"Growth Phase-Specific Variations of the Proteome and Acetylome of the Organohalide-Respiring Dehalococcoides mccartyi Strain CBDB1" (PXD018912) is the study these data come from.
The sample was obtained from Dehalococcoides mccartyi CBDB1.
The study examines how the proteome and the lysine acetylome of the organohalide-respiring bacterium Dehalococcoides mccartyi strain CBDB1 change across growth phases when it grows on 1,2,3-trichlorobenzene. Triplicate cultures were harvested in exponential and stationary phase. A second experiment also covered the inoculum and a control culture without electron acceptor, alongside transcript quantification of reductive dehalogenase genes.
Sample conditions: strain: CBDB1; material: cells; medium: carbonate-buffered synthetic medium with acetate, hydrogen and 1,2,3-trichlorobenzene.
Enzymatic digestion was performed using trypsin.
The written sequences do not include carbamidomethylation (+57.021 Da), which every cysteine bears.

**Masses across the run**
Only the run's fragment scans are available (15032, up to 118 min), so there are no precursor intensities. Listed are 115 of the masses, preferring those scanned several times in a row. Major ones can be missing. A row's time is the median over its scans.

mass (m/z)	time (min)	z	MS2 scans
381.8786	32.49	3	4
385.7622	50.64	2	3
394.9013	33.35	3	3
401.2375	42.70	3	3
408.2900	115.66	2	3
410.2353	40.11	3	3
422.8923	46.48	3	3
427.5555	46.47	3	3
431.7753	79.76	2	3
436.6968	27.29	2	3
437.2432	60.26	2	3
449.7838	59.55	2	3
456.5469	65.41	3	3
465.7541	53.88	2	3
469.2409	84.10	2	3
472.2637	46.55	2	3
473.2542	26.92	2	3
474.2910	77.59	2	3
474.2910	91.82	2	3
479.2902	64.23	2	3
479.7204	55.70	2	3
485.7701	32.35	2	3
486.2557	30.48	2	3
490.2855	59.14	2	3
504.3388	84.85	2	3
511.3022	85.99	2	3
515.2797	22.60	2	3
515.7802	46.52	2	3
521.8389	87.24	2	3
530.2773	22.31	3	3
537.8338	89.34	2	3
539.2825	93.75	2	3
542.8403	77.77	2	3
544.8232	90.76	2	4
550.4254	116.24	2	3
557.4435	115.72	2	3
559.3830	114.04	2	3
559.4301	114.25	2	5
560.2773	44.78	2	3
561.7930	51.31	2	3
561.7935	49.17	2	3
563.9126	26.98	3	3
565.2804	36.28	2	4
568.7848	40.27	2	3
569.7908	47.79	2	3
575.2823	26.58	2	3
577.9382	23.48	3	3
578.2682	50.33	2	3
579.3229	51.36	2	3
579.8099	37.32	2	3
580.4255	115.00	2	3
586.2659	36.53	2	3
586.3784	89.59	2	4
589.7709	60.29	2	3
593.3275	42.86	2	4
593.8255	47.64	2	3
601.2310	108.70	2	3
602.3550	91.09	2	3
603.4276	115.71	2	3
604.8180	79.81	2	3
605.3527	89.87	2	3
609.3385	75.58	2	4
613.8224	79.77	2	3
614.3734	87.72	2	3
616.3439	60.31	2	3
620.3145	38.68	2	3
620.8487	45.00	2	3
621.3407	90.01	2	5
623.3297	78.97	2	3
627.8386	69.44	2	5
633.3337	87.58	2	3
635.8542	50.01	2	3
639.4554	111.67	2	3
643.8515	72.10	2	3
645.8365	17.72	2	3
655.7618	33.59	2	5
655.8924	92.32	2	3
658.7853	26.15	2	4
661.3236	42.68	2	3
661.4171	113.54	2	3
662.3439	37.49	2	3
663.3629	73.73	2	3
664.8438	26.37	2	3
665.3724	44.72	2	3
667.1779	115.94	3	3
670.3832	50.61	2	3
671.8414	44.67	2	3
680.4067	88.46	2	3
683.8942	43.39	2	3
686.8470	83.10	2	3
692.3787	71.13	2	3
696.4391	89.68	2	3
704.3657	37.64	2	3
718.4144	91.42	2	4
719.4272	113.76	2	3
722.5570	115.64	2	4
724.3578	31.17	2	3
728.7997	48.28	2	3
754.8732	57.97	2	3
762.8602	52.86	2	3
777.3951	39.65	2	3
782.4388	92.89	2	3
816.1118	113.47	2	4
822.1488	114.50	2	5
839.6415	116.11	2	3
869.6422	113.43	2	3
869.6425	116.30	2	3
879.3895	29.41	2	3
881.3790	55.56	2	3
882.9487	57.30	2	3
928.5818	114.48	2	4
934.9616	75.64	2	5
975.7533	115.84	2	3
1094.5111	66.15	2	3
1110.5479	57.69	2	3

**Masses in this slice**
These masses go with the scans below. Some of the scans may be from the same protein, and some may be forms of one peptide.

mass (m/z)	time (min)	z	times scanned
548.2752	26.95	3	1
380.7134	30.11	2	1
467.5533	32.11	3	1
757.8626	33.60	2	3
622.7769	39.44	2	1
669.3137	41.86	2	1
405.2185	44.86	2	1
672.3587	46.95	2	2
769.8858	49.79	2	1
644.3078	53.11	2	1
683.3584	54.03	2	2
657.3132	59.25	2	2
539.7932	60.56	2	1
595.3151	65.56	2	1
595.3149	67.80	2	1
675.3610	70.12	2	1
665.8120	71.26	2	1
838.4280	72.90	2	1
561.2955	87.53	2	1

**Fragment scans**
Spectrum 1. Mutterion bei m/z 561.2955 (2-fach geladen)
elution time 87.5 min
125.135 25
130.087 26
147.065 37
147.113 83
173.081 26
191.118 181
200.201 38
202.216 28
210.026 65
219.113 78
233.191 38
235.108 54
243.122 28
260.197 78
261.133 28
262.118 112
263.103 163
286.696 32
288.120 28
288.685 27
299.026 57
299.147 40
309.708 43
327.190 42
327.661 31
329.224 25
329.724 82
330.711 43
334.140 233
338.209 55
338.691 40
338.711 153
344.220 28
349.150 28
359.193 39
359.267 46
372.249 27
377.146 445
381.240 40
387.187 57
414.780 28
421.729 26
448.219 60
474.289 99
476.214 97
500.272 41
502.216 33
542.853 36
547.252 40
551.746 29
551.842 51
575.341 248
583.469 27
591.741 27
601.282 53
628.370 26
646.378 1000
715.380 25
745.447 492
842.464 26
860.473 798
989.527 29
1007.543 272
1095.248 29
Labelled peaks: 147.113 y1+ | 260.197 y2+ | 359.267 y3+ | 474.289 y4+ | 575.341 y5+ | 646.378 y6+ | 745.447 y7+ | 860.473 y8+ | 1007.543 y9+ | 262.118 b2+ | 377.146 b3+ | 476.214 b4+ | 547.252 b5+ | 130.087 y1-NH3+ | 628.370 y6-H2O+ | 842.464 y8-H2O+ | 989.527 y9-H2O+ | 349.150 a3+ | 448.219 a4+ | 235.108 int FD-CO | 263.103 int FD | 288.120 int ATD | 387.187 int DVAT
Suggested sequence: (+43.01)-AFDVATDVIK 0.85
Source protein: Vitamin B12-dependent ribonucleotide reductase (nrdA, A0A916KLQ9)

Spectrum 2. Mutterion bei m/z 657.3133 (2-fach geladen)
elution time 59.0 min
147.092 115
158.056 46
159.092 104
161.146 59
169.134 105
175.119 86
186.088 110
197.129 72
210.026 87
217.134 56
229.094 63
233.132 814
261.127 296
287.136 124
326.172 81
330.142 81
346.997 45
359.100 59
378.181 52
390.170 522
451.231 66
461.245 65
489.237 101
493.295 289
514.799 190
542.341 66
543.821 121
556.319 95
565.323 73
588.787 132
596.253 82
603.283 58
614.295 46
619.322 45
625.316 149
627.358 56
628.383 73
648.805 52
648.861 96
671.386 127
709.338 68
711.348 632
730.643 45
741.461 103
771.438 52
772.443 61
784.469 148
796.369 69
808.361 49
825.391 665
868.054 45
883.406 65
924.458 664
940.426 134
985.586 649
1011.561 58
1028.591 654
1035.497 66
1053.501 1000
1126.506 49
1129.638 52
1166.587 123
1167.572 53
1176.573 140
Labelled peaks: 175.119 y1+ | 451.231 y3+ | 614.295 y4+ | 711.348 y5+ | 825.391 y6+ | 924.458 y7+ | 1053.501 y8+ | 1166.587 y9+ | 261.127 b2+ | 390.170 b3+ | 489.237 b4+ | 603.283 b5+ | 287.136 y2-NH3+ | 808.361 y6-NH3+ | 1035.497 y8-H2O+ | 197.129 b2-CH4SO+ | 326.172 b3-CH4SO+ | 233.132 a2+ | 461.245 a4+ | 625.316 parent-CH4SO++ | 648.805 parent-NH3++
Suggested sequence: M(+15.99)IEVNPYFER 0.99
Source protein: Vitamin B12-dependent ribonucleotide reductase (nrdA, A0A916KLQ9)

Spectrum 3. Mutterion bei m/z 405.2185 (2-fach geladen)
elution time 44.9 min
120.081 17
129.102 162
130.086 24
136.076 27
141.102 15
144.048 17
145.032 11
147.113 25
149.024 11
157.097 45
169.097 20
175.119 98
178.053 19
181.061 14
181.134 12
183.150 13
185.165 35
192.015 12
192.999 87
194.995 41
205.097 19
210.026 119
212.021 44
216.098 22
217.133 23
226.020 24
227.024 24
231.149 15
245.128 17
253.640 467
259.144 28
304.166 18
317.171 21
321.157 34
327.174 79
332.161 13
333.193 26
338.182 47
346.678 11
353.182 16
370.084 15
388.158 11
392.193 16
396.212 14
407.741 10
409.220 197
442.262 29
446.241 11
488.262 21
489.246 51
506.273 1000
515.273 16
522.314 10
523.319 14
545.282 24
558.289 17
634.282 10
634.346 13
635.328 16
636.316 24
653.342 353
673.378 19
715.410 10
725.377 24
Labelled peaks: 175.119 y1+ | 338.182 y2+ | 409.220 y3+ | 506.273 y4+ | 253.640 y4++ | 653.342 y5+ | 327.174 y5++ | 157.097 b2+ | 304.166 b3+ | 321.157 y2-NH3+ | 392.193 y3-NH3+ | 488.262 y4-H2O+ | 489.246 y4-NH3+ | 245.128 y4-NH3++ | 636.316 y5-NH3+ | 129.102 a2+ | 396.212 parent-H2O++ | 141.102 int PA-CO | 169.097 int PA | 332.161 int PAY | 120.081 immonium F | 136.076 immonium Y
Suggested sequence: GVFPAYR 0.99
Source protein: Vitamin B12-dependent ribonucleotide reductase (nrdA, A0A916KLQ9)

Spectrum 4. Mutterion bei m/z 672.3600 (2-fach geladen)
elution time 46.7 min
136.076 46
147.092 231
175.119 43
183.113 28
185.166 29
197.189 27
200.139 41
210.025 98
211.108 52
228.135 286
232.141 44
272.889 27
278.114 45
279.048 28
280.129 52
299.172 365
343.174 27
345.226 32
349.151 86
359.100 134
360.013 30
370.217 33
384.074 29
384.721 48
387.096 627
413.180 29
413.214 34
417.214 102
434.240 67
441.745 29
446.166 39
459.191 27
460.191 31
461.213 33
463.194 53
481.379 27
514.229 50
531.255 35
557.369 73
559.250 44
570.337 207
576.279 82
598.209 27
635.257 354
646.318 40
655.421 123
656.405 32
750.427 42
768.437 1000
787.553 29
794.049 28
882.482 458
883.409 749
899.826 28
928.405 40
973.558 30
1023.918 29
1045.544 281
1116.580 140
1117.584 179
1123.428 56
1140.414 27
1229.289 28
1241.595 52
Labelled peaks: 175.119 y1+ | 232.141 y2+ | 345.226 y3+ | 570.337 y5+ | 768.437 y7+ | 384.721 y7++ | 882.482 y8+ | 441.745 y8++ | 1045.544 y9+ | 1116.580 y10+ | 228.135 b2+ | 299.172 b3+ | 576.279 b5+ | 750.427 y7-H2O+ | 211.108 b2-NH3+ | 559.250 b5-NH3+ | 200.139 a2+ | 278.114 int YN | 349.151 int NAY | 463.194 int NAYN | 136.076 immonium Y | 1117.584 y10+ isotope
Suggested sequence: INAYNPTPQLGR 0.99
Source protein: Vitamin B12-dependent ribonucleotide reductase (nrdA, A0A916KLQ9)

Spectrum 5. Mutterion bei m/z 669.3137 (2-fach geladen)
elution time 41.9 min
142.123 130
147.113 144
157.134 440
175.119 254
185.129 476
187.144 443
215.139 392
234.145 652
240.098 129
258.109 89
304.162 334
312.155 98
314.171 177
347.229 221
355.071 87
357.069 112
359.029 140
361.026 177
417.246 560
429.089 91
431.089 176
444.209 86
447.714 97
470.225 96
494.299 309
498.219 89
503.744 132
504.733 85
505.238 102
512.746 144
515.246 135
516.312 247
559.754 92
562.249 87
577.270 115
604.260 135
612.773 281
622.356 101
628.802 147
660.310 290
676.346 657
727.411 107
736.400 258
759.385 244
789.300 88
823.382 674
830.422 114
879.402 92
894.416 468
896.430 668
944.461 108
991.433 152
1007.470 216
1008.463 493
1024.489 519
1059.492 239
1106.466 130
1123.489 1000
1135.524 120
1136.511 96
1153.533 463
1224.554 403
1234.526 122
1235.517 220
Labelled peaks: 175.119 y1+ | 304.162 y2+ | 417.246 y3+ | 516.312 y4+ | 676.346 y5+ | 823.382 y6+ | 894.416 y7+ | 447.714 y7++ | 1008.463 y8+ | 504.733 y8++ | 1123.489 y9+ | 562.249 y9++ | 612.773 y10++ | 215.139 b2+ | 444.209 b4+ | 515.246 b5+ | 759.385 y6-CH4SO+ | 830.422 y7-CH4SO+ | 944.461 y8-CH4SO+ | 991.433 y8-NH3+ | 1059.492 y9-CH4SO+ | 1106.466 y9-NH3+ | 604.260 y10-NH3++ | 312.155 b3-H2O+ | 498.219 b5-NH3+ | 187.144 a2+ | 660.310 parent-H2O++ | 505.238 y8++ isotope
Suggested sequence: LTDNAM(+15.99)CVLER 0.99
Source protein: Vitamin B12-dependent ribonucleotide reductase (nrdA, A0A916KLQ9)
Probably mixed in: LAEQCNQFLSK/2 at m/z 669.33, with 147.113 y1+ | 185.129 b2+ | 234.145 y2+ | 314.171 b3+ | 347.229 y3+ | 494.299 y4+ | 622.356 y5+ | 736.400 y6+ | 896.430 y7+ | 1024.489 y8+ | 1153.533 y9+

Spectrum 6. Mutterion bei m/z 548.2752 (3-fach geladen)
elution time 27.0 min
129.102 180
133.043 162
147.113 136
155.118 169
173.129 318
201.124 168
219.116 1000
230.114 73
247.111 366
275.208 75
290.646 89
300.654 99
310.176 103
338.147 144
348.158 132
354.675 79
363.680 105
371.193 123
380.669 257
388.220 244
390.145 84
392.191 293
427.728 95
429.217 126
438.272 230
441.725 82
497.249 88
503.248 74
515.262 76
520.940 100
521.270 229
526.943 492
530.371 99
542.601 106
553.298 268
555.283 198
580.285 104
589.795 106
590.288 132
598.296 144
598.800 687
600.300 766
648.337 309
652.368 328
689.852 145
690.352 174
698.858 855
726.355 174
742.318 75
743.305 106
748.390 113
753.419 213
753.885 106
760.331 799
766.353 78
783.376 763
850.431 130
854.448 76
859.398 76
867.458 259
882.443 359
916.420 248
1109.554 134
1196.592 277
Labelled peaks: 147.113 y1+ | 275.208 y2+ | 438.272 y3+ | 553.298 y4+ | 652.368 y5+ | 753.419 y6+ | 867.458 y7+ | 1109.554 y10+ | 555.283 y10++ | 1196.592 y11+ | 598.800 y11++ | 648.337 y12++ | 698.858 y13++ | 748.390 y14++ | 247.111 b2+ | 348.158 b3+ | 129.102 y1-H2O+ | 850.431 y7-NH3+ | 589.795 y11-H2O++ | 590.288 y11-NH3++ | 689.852 y13-H2O++ | 429.217 b4-H2O+ | 219.116 a2+ | 526.943 parent-CH4SO+++ | 542.601 parent-NH3+++ | 173.129 int VT-CO | 201.124 int VT | 690.352 y13-H2O++ isotope
Suggested sequence: M(+15.99)VTVSGGQNTVDYKK 0.99
Source protein: Vitamin B12-dependent ribonucleotide reductase (nrdA, A0A916KLQ9)

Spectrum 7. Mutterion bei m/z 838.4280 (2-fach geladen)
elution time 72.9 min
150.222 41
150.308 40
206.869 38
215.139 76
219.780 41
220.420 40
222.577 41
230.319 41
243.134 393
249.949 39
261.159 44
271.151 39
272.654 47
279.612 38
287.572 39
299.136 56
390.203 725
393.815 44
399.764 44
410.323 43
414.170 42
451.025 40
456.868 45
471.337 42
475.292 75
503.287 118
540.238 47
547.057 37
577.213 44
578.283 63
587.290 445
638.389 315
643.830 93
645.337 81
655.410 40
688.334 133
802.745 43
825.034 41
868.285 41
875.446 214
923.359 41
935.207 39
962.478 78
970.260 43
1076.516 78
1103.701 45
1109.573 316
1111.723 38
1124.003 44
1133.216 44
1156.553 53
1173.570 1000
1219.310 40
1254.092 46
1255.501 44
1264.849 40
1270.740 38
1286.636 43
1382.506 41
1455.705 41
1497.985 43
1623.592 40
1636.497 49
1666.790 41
Labelled peaks: 875.446 y8+ | 962.478 y9+ | 1076.516 y10+ | 1173.570 y11+ | 587.290 y11++ | 643.830 y12++ | 243.134 b2+ | 390.203 b3+ | 503.287 b4+ | 1109.573 y11-CH4SO+ | 1156.553 y11-NH3+ | 578.283 y11-H2O++ | 215.139 a2+ | 475.292 a4+ | 261.159 int FL | 299.136 int PNS
Suggested sequence: LEFLPNSPTLM(+15.99)NAGR 0.90
Source protein: Vitamin B12-dependent ribonucleotide reductase (nrdA, A0A916KLQ9)

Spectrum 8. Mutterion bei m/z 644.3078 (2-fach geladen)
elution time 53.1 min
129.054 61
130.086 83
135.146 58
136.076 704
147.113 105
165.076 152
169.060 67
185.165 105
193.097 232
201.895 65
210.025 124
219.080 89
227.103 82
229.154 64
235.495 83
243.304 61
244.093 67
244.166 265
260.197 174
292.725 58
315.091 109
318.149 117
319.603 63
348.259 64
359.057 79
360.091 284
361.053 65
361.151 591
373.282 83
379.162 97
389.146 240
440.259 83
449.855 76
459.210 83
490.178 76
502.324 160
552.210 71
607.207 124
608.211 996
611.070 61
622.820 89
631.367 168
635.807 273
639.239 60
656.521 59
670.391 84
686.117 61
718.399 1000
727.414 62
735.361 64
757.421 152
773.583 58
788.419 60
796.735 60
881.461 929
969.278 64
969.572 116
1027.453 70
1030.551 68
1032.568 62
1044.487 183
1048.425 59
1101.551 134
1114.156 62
Labelled peaks: 147.113 y1+ | 260.197 y2+ | 373.282 y3+ | 502.324 y4+ | 631.367 y5+ | 718.399 y6+ | 881.461 y7+ | 1101.551 y9+ | 244.093 b3+ | 130.086 y1-NH3+ | 169.060 b2-H2O+ | 389.146 b4-H2O+ | 552.210 b5-H2O+ | 639.239 b6-H2O+ | 459.210 int SEEL | 136.076 immonium Y
Suggested sequence: EGGYYSEELIK 0.99
Source protein: Vitamin B12-dependent ribonucleotide reductase (nrdA, A0A916KLQ9)

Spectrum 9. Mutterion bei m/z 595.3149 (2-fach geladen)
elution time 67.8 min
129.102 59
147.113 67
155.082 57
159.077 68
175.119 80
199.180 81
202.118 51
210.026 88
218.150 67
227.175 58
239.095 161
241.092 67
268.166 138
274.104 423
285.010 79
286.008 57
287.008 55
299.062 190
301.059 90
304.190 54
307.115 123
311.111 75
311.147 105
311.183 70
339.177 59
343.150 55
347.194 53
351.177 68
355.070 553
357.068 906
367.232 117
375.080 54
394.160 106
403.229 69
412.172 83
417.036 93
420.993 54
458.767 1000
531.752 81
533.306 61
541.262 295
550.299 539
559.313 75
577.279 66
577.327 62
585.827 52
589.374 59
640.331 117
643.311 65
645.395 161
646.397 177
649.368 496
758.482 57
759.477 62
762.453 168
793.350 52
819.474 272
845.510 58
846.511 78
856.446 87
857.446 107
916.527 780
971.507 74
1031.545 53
Labelled peaks: 175.119 y1+ | 403.229 y3+ | 550.299 y4+ | 649.368 y5+ | 762.453 y6+ | 819.474 y7+ | 916.527 y8+ | 458.767 y8++ | 1031.545 y9+ | 159.077 b2+ | 274.104 b3+ | 541.262 b6+ | 640.331 b7+ | 155.082 int PG | 268.166 int PGI | 367.232 int PGIV
Suggested sequence: TGDPGIVFIDR 0.65; TGDPGLVFIDR 0.35
Mass alone cannot separate the I and L versions.
Source protein: Vitamin B12-dependent ribonucleotide reductase (nrdA, A0A916KLQ9)

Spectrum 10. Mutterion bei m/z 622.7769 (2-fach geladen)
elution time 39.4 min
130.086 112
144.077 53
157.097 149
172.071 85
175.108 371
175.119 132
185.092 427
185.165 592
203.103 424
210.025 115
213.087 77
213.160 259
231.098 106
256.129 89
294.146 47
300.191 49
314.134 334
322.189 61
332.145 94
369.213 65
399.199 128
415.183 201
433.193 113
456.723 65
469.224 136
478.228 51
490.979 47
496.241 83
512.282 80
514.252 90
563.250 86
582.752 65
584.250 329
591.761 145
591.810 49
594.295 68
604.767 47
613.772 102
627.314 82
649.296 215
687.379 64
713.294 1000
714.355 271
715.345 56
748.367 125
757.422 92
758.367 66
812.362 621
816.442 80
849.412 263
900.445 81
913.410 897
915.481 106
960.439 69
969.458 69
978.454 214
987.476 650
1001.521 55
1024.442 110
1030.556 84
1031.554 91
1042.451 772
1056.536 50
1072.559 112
Labelled peaks: 175.119 y1+ | 322.189 y2+ | 469.224 y3+ | 584.250 y4+ | 713.294 y5+ | 812.362 y6+ | 913.410 y7+ | 1042.451 y8+ | 203.103 b2+ | 332.145 b3+ | 433.193 b4+ | 649.296 y5-CH4SO+ | 748.367 y6-CH4SO+ | 849.412 y7-CH4SO+ | 978.454 y8-CH4SO+ | 1024.442 y8-H2O+ | 563.250 y9-H2O++ | 185.092 b2-H2O+ | 314.134 b3-H2O+ | 415.183 b4-H2O+ | 514.252 b5-H2O+ | 175.108 a2+ | 613.772 parent-H2O++ | 213.087 int TE-H2O | 231.098 int TE
Suggested sequence: TTETVEDM(+15.99)FR 0.99
Source protein: Vitamin B12-dependent ribonucleotide reductase (nrdA, A0A916KLQ9)

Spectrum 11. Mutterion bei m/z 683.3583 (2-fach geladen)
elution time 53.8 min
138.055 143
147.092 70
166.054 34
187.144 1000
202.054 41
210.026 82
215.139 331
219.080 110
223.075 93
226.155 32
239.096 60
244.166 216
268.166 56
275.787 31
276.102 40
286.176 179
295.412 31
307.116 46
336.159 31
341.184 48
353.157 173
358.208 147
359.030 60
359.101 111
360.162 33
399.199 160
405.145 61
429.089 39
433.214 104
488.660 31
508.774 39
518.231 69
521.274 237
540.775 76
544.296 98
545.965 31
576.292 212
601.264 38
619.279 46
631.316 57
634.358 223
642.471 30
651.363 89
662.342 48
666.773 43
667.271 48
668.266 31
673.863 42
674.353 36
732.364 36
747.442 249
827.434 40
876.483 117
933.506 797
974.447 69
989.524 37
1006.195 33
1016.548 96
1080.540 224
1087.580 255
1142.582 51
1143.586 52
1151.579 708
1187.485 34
Labelled peaks: 244.166 y2+ | 358.208 y3+ | 521.274 y4+ | 634.358 y5+ | 747.442 y6+ | 876.483 y7+ | 933.506 y8+ | 1080.540 y9+ | 540.775 y9++ | 1151.579 y10+ | 576.292 y10++ | 215.139 b2+ | 286.176 b3+ | 433.214 b4+ | 619.279 b6+ | 732.364 b7+ | 226.155 y2-H2O+ | 341.184 y3-NH3+ | 1016.548 y9-CH4SO+ | 508.774 y9-CH4SO++ | 1087.580 y10-CH4SO+ | 544.296 y10-CH4SO++ | 268.166 b3-H2O+ | 601.264 b6-H2O+ | 827.434 b8-H2O+ | 187.144 a2+ | 651.363 parent-CH4SO++ | 674.353 parent-H2O++ | 219.080 int AM(+15.99) | 276.102 int AM(+15.99)G | 405.145 int AM(+15.99)GE
Suggested sequence: TIAM(+15.99)GELIYNPK 0.99
Source protein: Vitamin B12-dependent ribonucleotide reductase (nrdA, A0A916KLQ9)

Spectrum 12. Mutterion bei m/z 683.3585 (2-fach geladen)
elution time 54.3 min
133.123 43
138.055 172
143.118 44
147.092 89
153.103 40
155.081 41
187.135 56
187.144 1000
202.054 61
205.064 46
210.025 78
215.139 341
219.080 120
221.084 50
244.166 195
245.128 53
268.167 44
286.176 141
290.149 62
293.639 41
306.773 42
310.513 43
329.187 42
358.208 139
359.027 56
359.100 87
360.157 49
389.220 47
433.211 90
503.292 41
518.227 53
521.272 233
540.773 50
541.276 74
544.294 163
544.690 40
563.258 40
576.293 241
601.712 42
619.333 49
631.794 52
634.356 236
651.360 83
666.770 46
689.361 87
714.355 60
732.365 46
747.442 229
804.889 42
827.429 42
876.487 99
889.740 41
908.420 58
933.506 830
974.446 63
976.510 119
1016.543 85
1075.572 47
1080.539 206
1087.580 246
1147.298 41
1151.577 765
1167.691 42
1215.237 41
Same precursor as scan 11. Recurring here: that scan's y5+, y6+, y7+, y8+, y9+, y9++, y10+ and y10++.
Labelled peaks: 244.166 y2+ | 358.208 y3+ | 521.272 y4+ | 634.356 y5+ | 747.442 y6+ | 876.487 y7+ | 933.506 y8+ | 1080.539 y9+ | 540.773 y9++ | 1151.577 y10+ | 576.293 y10++ | 215.139 b2+ | 286.176 b3+ | 433.211 b4+ | 732.365 b7+ | 1016.543 y9-CH4SO+ | 1087.580 y10-CH4SO+ | 544.294 y10-CH4SO++ | 268.167 b3-H2O+ | 714.355 b7-H2O+ | 827.429 b8-H2O+ | 187.144 a2+ | 651.360 parent-CH4SO++ | 205.064 int M(+15.99)G | 219.080 int AM(+15.99)
Suggested sequence: TIAM(+15.99)GELIYNPK 0.99
Source protein: Vitamin B12-dependent ribonucleotide reductase (nrdA, A0A916KLQ9)

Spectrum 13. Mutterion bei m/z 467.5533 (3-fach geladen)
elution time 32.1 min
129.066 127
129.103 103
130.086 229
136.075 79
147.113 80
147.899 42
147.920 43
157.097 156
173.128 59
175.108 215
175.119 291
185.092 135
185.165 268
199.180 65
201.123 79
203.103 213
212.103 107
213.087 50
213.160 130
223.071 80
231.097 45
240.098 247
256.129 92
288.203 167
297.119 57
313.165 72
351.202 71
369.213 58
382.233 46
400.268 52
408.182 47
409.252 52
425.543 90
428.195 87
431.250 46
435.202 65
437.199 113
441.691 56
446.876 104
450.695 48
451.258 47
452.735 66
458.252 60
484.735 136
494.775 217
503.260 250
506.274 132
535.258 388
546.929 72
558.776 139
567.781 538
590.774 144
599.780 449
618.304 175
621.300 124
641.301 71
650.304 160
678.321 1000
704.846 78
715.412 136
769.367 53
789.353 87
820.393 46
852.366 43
Labelled peaks: 175.119 y1+ | 313.165 y4++ | 435.202 y6++ | 484.735 y7++ | 535.258 y8++ | 599.780 y9++ | 650.304 y10++ | 203.103 b2+ | 852.366 y6-NH3+ | 452.735 y7-CH4SO++ | 503.260 y8-CH4SO++ | 567.781 y9-CH4SO++ | 590.774 y9-H2O++ | 618.304 y10-CH4SO++ | 641.301 y10-H2O++ | 185.092 b2-H2O+ | 175.108 a2+
Suggested sequence: TTETVEDM(+15.99)FRR 0.98
Source protein: Vitamin B12-dependent ribonucleotide reductase (nrdA, A0A916KLQ9)

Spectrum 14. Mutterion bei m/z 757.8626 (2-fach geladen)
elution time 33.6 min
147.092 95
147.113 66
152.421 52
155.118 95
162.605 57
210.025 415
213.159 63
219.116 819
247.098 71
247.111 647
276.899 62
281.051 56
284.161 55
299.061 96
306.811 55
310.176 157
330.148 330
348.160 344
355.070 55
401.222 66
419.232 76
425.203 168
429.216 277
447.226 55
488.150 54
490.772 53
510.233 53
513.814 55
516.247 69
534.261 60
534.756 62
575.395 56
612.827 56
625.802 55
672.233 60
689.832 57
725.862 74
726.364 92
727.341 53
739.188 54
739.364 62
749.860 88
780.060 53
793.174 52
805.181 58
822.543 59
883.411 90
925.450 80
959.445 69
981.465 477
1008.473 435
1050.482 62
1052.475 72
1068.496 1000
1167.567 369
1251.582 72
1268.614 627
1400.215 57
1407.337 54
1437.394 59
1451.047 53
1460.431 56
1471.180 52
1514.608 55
Compared with scan 6, the neutral mass is about 128.09 Da lighter. Shared peaks include scan 6's b2+, b3+ and y1+. Moved by the same mass: that scan's y3+ to 310.176 (y2+ here), y4+ to 425.203 (y3+ here), y7+ to 739.364 (y6+ here), y10+ to 981.465 (y9+ here), y11+ to 1068.496 (y10+ here).
Labelled peaks: 147.113 y1+ | 310.176 y2+ | 425.203 y3+ | 739.364 y6+ | 981.465 y9+ | 1068.496 y10+ | 534.756 y10++ | 1167.567 y11+ | 1268.614 y12+ | 247.111 b2+ | 348.160 b3+ | 447.226 b4+ | 534.261 b5+ | 1050.482 y10-H2O+ | 1251.582 y12-NH3+ | 625.802 y12-H2O++ | 284.161 b3-CH4SO+ | 330.148 b3-H2O+ | 429.216 b4-H2O+ | 516.247 b5-H2O+ | 219.116 a2+ | 419.232 a4+ | 725.862 parent-CH4SO++ | 726.364 parent-CH4SO++ isotope
Suggested sequence: M(+15.99)VTVSGGQNTVDYK 0.99
Source protein: Vitamin B12-dependent ribonucleotide reductase (nrdA, A0A916KLQ9)

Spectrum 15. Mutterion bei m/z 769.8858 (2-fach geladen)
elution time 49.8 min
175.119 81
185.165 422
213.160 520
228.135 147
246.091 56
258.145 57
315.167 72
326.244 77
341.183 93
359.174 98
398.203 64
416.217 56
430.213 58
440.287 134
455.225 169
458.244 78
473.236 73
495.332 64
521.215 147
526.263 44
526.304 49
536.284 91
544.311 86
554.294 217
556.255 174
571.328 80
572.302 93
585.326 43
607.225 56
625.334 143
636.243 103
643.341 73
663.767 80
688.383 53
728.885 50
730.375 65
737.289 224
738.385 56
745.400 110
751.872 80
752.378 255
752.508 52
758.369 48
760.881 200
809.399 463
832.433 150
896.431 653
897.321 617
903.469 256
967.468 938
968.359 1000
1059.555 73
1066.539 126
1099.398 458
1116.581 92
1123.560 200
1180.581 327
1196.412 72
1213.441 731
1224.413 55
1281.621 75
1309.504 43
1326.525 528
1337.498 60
Labelled peaks: 175.119 y1+ | 556.255 y4+ | 752.378 y6+ | 809.399 y7+ | 896.431 y8+ | 967.468 y9+ | 1066.539 y10+ | 1123.560 y11+ | 1180.581 y12+ | 1281.621 y13+ | 258.145 b3+ | 416.217 b5+ | 473.236 b6+ | 572.302 b7+ | 643.341 b8+ | 730.375 b9+ | 688.383 y6-CH4SO+ | 745.400 y7-CH4SO+ | 832.433 y8-CH4SO+ | 903.469 y9-CH4SO+ | 1059.555 y11-CH4SO+ | 1116.581 y12-CH4SO+ | 341.183 b4-H2O+ | 398.203 b5-H2O+ | 455.225 b6-H2O+ | 554.294 b7-H2O+ | 625.334 b8-H2O+ | 544.311 a7+ | 760.881 parent-H2O++ | 228.135 int GVA | 315.167 int TGGV
Suggested sequence: VGTTGGVASGPVSFM(+15.99)R 0.99
Source protein: Vitamin B12-dependent ribonucleotide reductase (nrdA, A0A916KLQ9)
Probably mixed in: IVINMACTDCGER/2 at m/z 769.84, with 213.160 b2+ | 326.244 b3+ | 440.287 b4+ | 521.215 y4+ | 571.328 b5+ | 636.243 y5+ | 737.289 y6+ | 897.321 y7+ | 968.359 y8+ | 1099.398 y9+ | 1213.441 y10+ | 1326.525 y11+

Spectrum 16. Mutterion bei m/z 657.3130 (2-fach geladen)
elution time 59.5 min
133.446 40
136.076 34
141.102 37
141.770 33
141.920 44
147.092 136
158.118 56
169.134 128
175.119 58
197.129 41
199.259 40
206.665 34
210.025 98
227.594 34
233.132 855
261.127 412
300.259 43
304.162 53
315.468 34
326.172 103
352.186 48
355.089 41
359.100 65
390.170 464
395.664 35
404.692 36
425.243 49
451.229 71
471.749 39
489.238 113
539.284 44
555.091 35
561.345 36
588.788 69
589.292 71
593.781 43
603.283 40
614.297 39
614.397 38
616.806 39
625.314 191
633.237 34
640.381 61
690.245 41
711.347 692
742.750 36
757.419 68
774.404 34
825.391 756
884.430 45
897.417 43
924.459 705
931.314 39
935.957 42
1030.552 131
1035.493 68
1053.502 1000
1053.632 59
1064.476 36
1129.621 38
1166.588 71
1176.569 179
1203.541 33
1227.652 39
Same precursor as scan 2. Shared peaks include scan 2's y1+, y3+, y4+, y5+, y6+, y7+, y8+ and y9+.
Labelled peaks: 175.119 y1+ | 304.162 y2+ | 451.229 y3+ | 614.297 y4+ | 711.347 y5+ | 825.391 y6+ | 924.459 y7+ | 1053.502 y8+ | 1166.588 y9+ | 261.127 b2+ | 390.170 b3+ | 489.238 b4+ | 603.283 b5+ | 1035.493 y8-H2O+ | 197.129 b2-CH4SO+ | 326.172 b3-CH4SO+ | 425.243 b4-CH4SO+ | 539.284 b5-CH4SO+ | 233.132 a2+ | 625.314 parent-CH4SO++ | 136.076 immonium Y
Suggested sequence: M(+15.99)IEVNPYFER 0.99
Source protein: Vitamin B12-dependent ribonucleotide reductase (nrdA, A0A916KLQ9)

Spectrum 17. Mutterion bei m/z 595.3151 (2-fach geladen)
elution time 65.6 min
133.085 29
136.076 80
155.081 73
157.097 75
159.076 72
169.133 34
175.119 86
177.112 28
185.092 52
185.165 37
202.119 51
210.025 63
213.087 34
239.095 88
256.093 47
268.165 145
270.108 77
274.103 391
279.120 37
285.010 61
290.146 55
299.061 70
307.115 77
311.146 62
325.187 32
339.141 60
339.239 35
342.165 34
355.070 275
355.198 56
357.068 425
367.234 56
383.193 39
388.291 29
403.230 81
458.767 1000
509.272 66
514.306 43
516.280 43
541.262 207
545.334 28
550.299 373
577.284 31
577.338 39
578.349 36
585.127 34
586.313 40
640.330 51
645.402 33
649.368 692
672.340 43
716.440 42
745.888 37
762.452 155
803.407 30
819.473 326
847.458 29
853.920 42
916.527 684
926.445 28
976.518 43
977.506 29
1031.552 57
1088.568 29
Labelled peaks: 175.119 y1+ | 290.146 y2+ | 403.230 y3+ | 550.299 y4+ | 649.368 y5+ | 325.187 y5++ | 762.452 y6+ | 819.473 y7+ | 916.527 y8+ | 458.767 y8++ | 1031.552 y9+ | 516.280 y9++ | 1088.568 y10+ | 159.076 b2+ | 274.103 b3+ | 541.262 b6+ | 640.330 b7+ | 256.093 b3-H2O+ | 586.313 parent-H2O++ | 155.081 int PG | 185.092 int DP-CO | 213.087 int DP | 268.165 int PGI | 270.108 int GDP | 367.234 int PGIV | 383.193 int DPGI | 514.306 int PGIVF
Suggested sequence: TGDPGIVFIDR 0.65; TGDPGLVFIDR 0.35
Mass alone cannot separate the I and L versions.
Source protein: Vitamin B12-dependent ribonucleotide reductase (nrdA, A0A916KLQ9)

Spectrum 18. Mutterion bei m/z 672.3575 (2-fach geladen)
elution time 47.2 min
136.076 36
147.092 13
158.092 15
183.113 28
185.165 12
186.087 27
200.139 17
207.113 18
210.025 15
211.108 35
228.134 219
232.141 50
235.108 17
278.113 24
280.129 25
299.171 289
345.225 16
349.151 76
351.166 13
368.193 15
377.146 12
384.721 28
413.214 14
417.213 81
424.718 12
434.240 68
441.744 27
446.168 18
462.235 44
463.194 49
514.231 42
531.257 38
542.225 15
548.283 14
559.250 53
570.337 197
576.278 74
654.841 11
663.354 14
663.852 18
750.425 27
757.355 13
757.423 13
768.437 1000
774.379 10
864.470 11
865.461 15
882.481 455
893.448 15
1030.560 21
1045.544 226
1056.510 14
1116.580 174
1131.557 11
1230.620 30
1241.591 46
Same precursor as scan 4. The peaks in common include scan 4's y3+, y5+, y7+, y7++, y8+, y8++, y9+ and y10+.
Labelled peaks: 232.141 y2+ | 345.225 y3+ | 570.337 y5+ | 768.437 y7+ | 384.721 y7++ | 882.481 y8+ | 441.744 y8++ | 1045.544 y9+ | 1116.580 y10+ | 1230.620 y11+ | 228.134 b2+ | 299.171 b3+ | 462.235 b4+ | 576.278 b5+ | 774.379 b7+ | 158.092 y1-NH3+ | 750.425 y7-H2O+ | 864.470 y8-H2O+ | 865.461 y8-NH3+ | 211.108 b2-NH3+ | 559.250 b5-NH3+ | 757.355 b7-NH3+ | 200.139 a2+ | 434.240 a4+ | 548.283 a5+ | 663.354 parent-H2O++ | 186.087 int NA | 207.113 int AY-CO | 235.108 int AY | 278.113 int YN | 349.151 int NAY | 463.194 int NAYN | 136.076 immonium Y | 663.852 parent-H2O++ isotope
Suggested sequence: INAYNPTPQLGR 0.99
Source protein: Vitamin B12-dependent ribonucleotide reductase (nrdA, A0A916KLQ9)

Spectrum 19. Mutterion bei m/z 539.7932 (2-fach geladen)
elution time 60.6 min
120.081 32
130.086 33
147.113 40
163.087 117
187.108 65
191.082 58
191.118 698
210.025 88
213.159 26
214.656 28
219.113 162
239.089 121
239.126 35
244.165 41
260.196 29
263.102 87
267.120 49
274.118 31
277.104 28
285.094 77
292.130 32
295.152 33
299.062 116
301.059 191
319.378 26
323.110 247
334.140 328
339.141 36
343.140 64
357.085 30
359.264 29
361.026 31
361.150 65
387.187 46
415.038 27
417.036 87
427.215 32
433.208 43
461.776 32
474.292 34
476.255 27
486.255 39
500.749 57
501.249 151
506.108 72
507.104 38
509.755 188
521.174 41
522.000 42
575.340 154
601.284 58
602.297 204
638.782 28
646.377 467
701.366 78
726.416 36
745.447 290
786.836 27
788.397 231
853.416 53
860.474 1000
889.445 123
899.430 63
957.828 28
Relative to scan 1, this peptide measures about 43.00 Da lighter. Recurring here: scan 1's y1+, y2+, y3+, y4+, y5+, y6+, y7+ and y8+. Shifted by that mass: scan 1's b2+ to 219.113, b3+ to 334.140, b4+ to 433.208.
Labelled peaks: 147.113 y1+ | 260.196 y2+ | 359.264 y3+ | 474.292 y4+ | 575.340 y5+ | 646.377 y6+ | 745.447 y7+ | 860.474 y8+ | 219.113 b2+ | 334.140 b3+ | 433.208 b4+ | 130.086 y1-NH3+ | 191.118 a2+ | 213.159 int VI | 263.102 int FD | 387.187 int DVAT | 120.081 immonium F
Suggested sequence: AFDVATDVIK 0.99
Source protein: Vitamin B12-dependent ribonucleotide reductase (nrdA, A0A916KLQ9)

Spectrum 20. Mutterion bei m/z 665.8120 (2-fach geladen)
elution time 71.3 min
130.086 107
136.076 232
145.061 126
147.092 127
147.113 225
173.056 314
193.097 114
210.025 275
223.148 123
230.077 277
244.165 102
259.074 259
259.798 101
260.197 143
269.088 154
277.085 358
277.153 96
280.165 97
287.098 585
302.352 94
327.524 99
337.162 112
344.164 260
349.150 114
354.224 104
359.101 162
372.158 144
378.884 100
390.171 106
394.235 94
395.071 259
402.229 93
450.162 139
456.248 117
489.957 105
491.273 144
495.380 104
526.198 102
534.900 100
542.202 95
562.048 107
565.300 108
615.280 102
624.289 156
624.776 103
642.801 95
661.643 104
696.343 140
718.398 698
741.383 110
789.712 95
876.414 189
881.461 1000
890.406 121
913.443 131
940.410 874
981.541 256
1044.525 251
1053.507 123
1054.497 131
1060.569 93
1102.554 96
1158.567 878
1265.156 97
Compared with scan 8, the neutral mass is about 43.01 Da heavier. Shared peaks include that scan's y1+, y2+, y6+ and y7+. Moved by the same mass: scan 8's b3+ to 287.098.
Labelled peaks: 147.113 y1+ | 260.197 y2+ | 718.398 y6+ | 881.461 y7+ | 1044.525 y8+ | 1158.567 y10+ | 173.056 b1+ | 230.077 b2+ | 287.098 b3+ | 450.162 b4+ | 130.086 y1-NH3+ | 269.088 b3-H2O+ | 145.061 a1+ | 136.076 immonium Y
Suggested sequence: (+43.01)-EGGYYSEELIK 0.90
Source protein: Vitamin B12-dependent ribonucleotide reductase (nrdA, A0A916KLQ9)

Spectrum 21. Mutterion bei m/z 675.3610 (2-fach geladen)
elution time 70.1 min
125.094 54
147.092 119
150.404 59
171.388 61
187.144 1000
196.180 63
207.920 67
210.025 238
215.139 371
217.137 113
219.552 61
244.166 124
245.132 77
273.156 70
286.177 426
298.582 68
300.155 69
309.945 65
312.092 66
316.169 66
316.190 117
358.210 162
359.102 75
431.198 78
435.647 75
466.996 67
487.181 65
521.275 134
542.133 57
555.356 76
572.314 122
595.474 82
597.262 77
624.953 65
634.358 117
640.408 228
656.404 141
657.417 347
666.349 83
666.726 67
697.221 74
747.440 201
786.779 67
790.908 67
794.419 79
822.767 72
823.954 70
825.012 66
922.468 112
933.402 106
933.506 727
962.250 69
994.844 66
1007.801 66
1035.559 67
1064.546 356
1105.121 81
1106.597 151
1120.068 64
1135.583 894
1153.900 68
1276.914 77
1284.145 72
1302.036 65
Compared with scan 11, this peptide measures about 15.99 Da lighter. Shared peaks include scan 11's b2+, b3+, y2+, y3+, y4+, y5+, y6+ and y8+. Shifted by that mass: that scan's y9+ to 1064.546, y10+ to 1135.583.
Labelled peaks: 244.166 y2+ | 358.210 y3+ | 521.275 y4+ | 634.358 y5+ | 747.440 y6+ | 933.506 y8+ | 1064.546 y9+ | 1135.583 y10+ | 215.139 b2+ | 286.177 b3+ | 187.144 a2+ | 300.155 int GEL | 316.169 int IAM | 431.198 int MGEL
Suggested sequence: TIAMGELIYNPK 0.99
Source protein: Vitamin B12-dependent ribonucleotide reductase (nrdA, A0A916KLQ9)

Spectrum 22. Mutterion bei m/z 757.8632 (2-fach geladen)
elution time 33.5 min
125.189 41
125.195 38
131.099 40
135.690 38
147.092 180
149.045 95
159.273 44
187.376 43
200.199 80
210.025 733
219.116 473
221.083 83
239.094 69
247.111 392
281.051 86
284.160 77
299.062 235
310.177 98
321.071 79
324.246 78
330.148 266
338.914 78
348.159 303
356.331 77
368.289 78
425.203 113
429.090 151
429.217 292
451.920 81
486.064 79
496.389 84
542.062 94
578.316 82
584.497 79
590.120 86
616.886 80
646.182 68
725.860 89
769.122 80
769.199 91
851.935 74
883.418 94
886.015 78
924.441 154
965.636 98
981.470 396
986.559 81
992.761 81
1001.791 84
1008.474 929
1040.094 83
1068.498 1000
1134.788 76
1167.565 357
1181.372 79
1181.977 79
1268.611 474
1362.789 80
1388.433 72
Same precursor as scan 14 and at about the same time. Shared peaks include that scan's b2+, b3+, y2+, y3+, y9+, y10+, y11+ and y12+.
Labelled peaks: 310.177 y2+ | 425.203 y3+ | 924.441 y8+ | 981.470 y9+ | 1068.498 y10+ | 1167.565 y11+ | 1268.611 y12+ | 247.111 b2+ | 348.159 b3+ | 284.160 b3-CH4SO+ | 330.148 b3-H2O+ | 429.217 b4-H2O+ | 219.116 a2+ | 725.860 parent-CH4SO++
Suggested sequence: M(+15.99)VTVSGGQNTVDYK 0.99
Source protein: Vitamin B12-dependent ribonucleotide reductase (nrdA, A0A916KLQ9)

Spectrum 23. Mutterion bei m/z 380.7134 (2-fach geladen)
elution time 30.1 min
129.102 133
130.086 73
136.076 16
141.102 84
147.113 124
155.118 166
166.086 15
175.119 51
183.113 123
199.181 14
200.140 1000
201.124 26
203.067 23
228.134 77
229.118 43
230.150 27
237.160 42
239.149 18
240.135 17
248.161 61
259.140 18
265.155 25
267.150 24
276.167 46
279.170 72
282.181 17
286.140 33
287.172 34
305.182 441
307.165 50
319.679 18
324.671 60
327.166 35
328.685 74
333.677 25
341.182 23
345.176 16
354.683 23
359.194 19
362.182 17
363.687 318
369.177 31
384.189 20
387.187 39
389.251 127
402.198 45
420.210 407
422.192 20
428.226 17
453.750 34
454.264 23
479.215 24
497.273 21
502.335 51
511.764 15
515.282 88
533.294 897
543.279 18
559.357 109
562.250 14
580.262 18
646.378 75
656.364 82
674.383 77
Labelled peaks: 147.113 y1+ | 248.161 y2+ | 305.182 y3+ | 420.210 y4+ | 533.294 y5+ | 267.150 y5++ | 646.378 y6+ | 228.134 b2+ | 129.102 y1-H2O+ | 130.086 y1-NH3+ | 230.150 y2-H2O+ | 287.172 y3-H2O+ | 402.198 y4-H2O+ | 515.282 y5-H2O+ | 200.140 a2+ | 201.124 int LD-CO | 229.118 int LD | 286.140 int LDG | 387.187 int LDGT
Suggested sequence: NILDGTK 0.98
Source protein: Vitamin B12-dependent ribonucleotide reductase (nrdA, A0A916KLQ9)

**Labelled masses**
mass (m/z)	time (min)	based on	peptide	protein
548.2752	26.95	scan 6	M(+15.99)VTVSGGQNTVDYKK	nrdA
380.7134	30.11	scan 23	NILDGTK	nrdA
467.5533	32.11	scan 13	TTETVEDM(+15.99)FRR	nrdA
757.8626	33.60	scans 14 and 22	M(+15.99)VTVSGGQNTVDYK	nrdA
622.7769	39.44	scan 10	TTETVEDM(+15.99)FR	nrdA
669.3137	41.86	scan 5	LTDNAM(+15.99)CVLER	nrdA
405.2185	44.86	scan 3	GVFPAYR	nrdA
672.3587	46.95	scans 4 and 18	INAYNPTPQLGR	nrdA
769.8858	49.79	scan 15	VGTTGGVASGPVSFM(+15.99)R	nrdA
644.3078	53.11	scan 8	EGGYYSEELIK	nrdA
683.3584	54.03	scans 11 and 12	TIAM(+15.99)GELIYNPK	nrdA
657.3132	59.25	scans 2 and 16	M(+15.99)IEVNPYFER	nrdA
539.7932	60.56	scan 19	AFDVATDVIK	nrdA
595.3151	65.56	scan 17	TGDPGIVFIDR (I or L uncertain)	nrdA
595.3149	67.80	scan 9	TGDPGIVFIDR (I or L uncertain)	nrdA
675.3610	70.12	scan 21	TIAMGELIYNPK	nrdA
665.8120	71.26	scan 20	(+43.01)-EGGYYSEELIK	nrdA
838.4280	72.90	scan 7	LEFLPNSPTLM(+15.99)NAGR	nrdA
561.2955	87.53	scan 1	(+43.01)-AFDVATDVIK	nrdA

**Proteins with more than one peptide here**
- Scans 1, 2, 3, 4, 5, 6, 7, 8, 9, 10, 11, 12, 13, 14, 15, 16, 17, 18, 19, 20, 21, 22 and 23: 15 peptides of Vitamin B12-dependent ribonucleotide reductase (nrdA, A0A916KLQ9). These scans cover residues 22-32, 43-53, 57-68, 85-99, 150-175, 261-283, 311-325, 411-417, 463-479 and 483-493 of its 761 residues.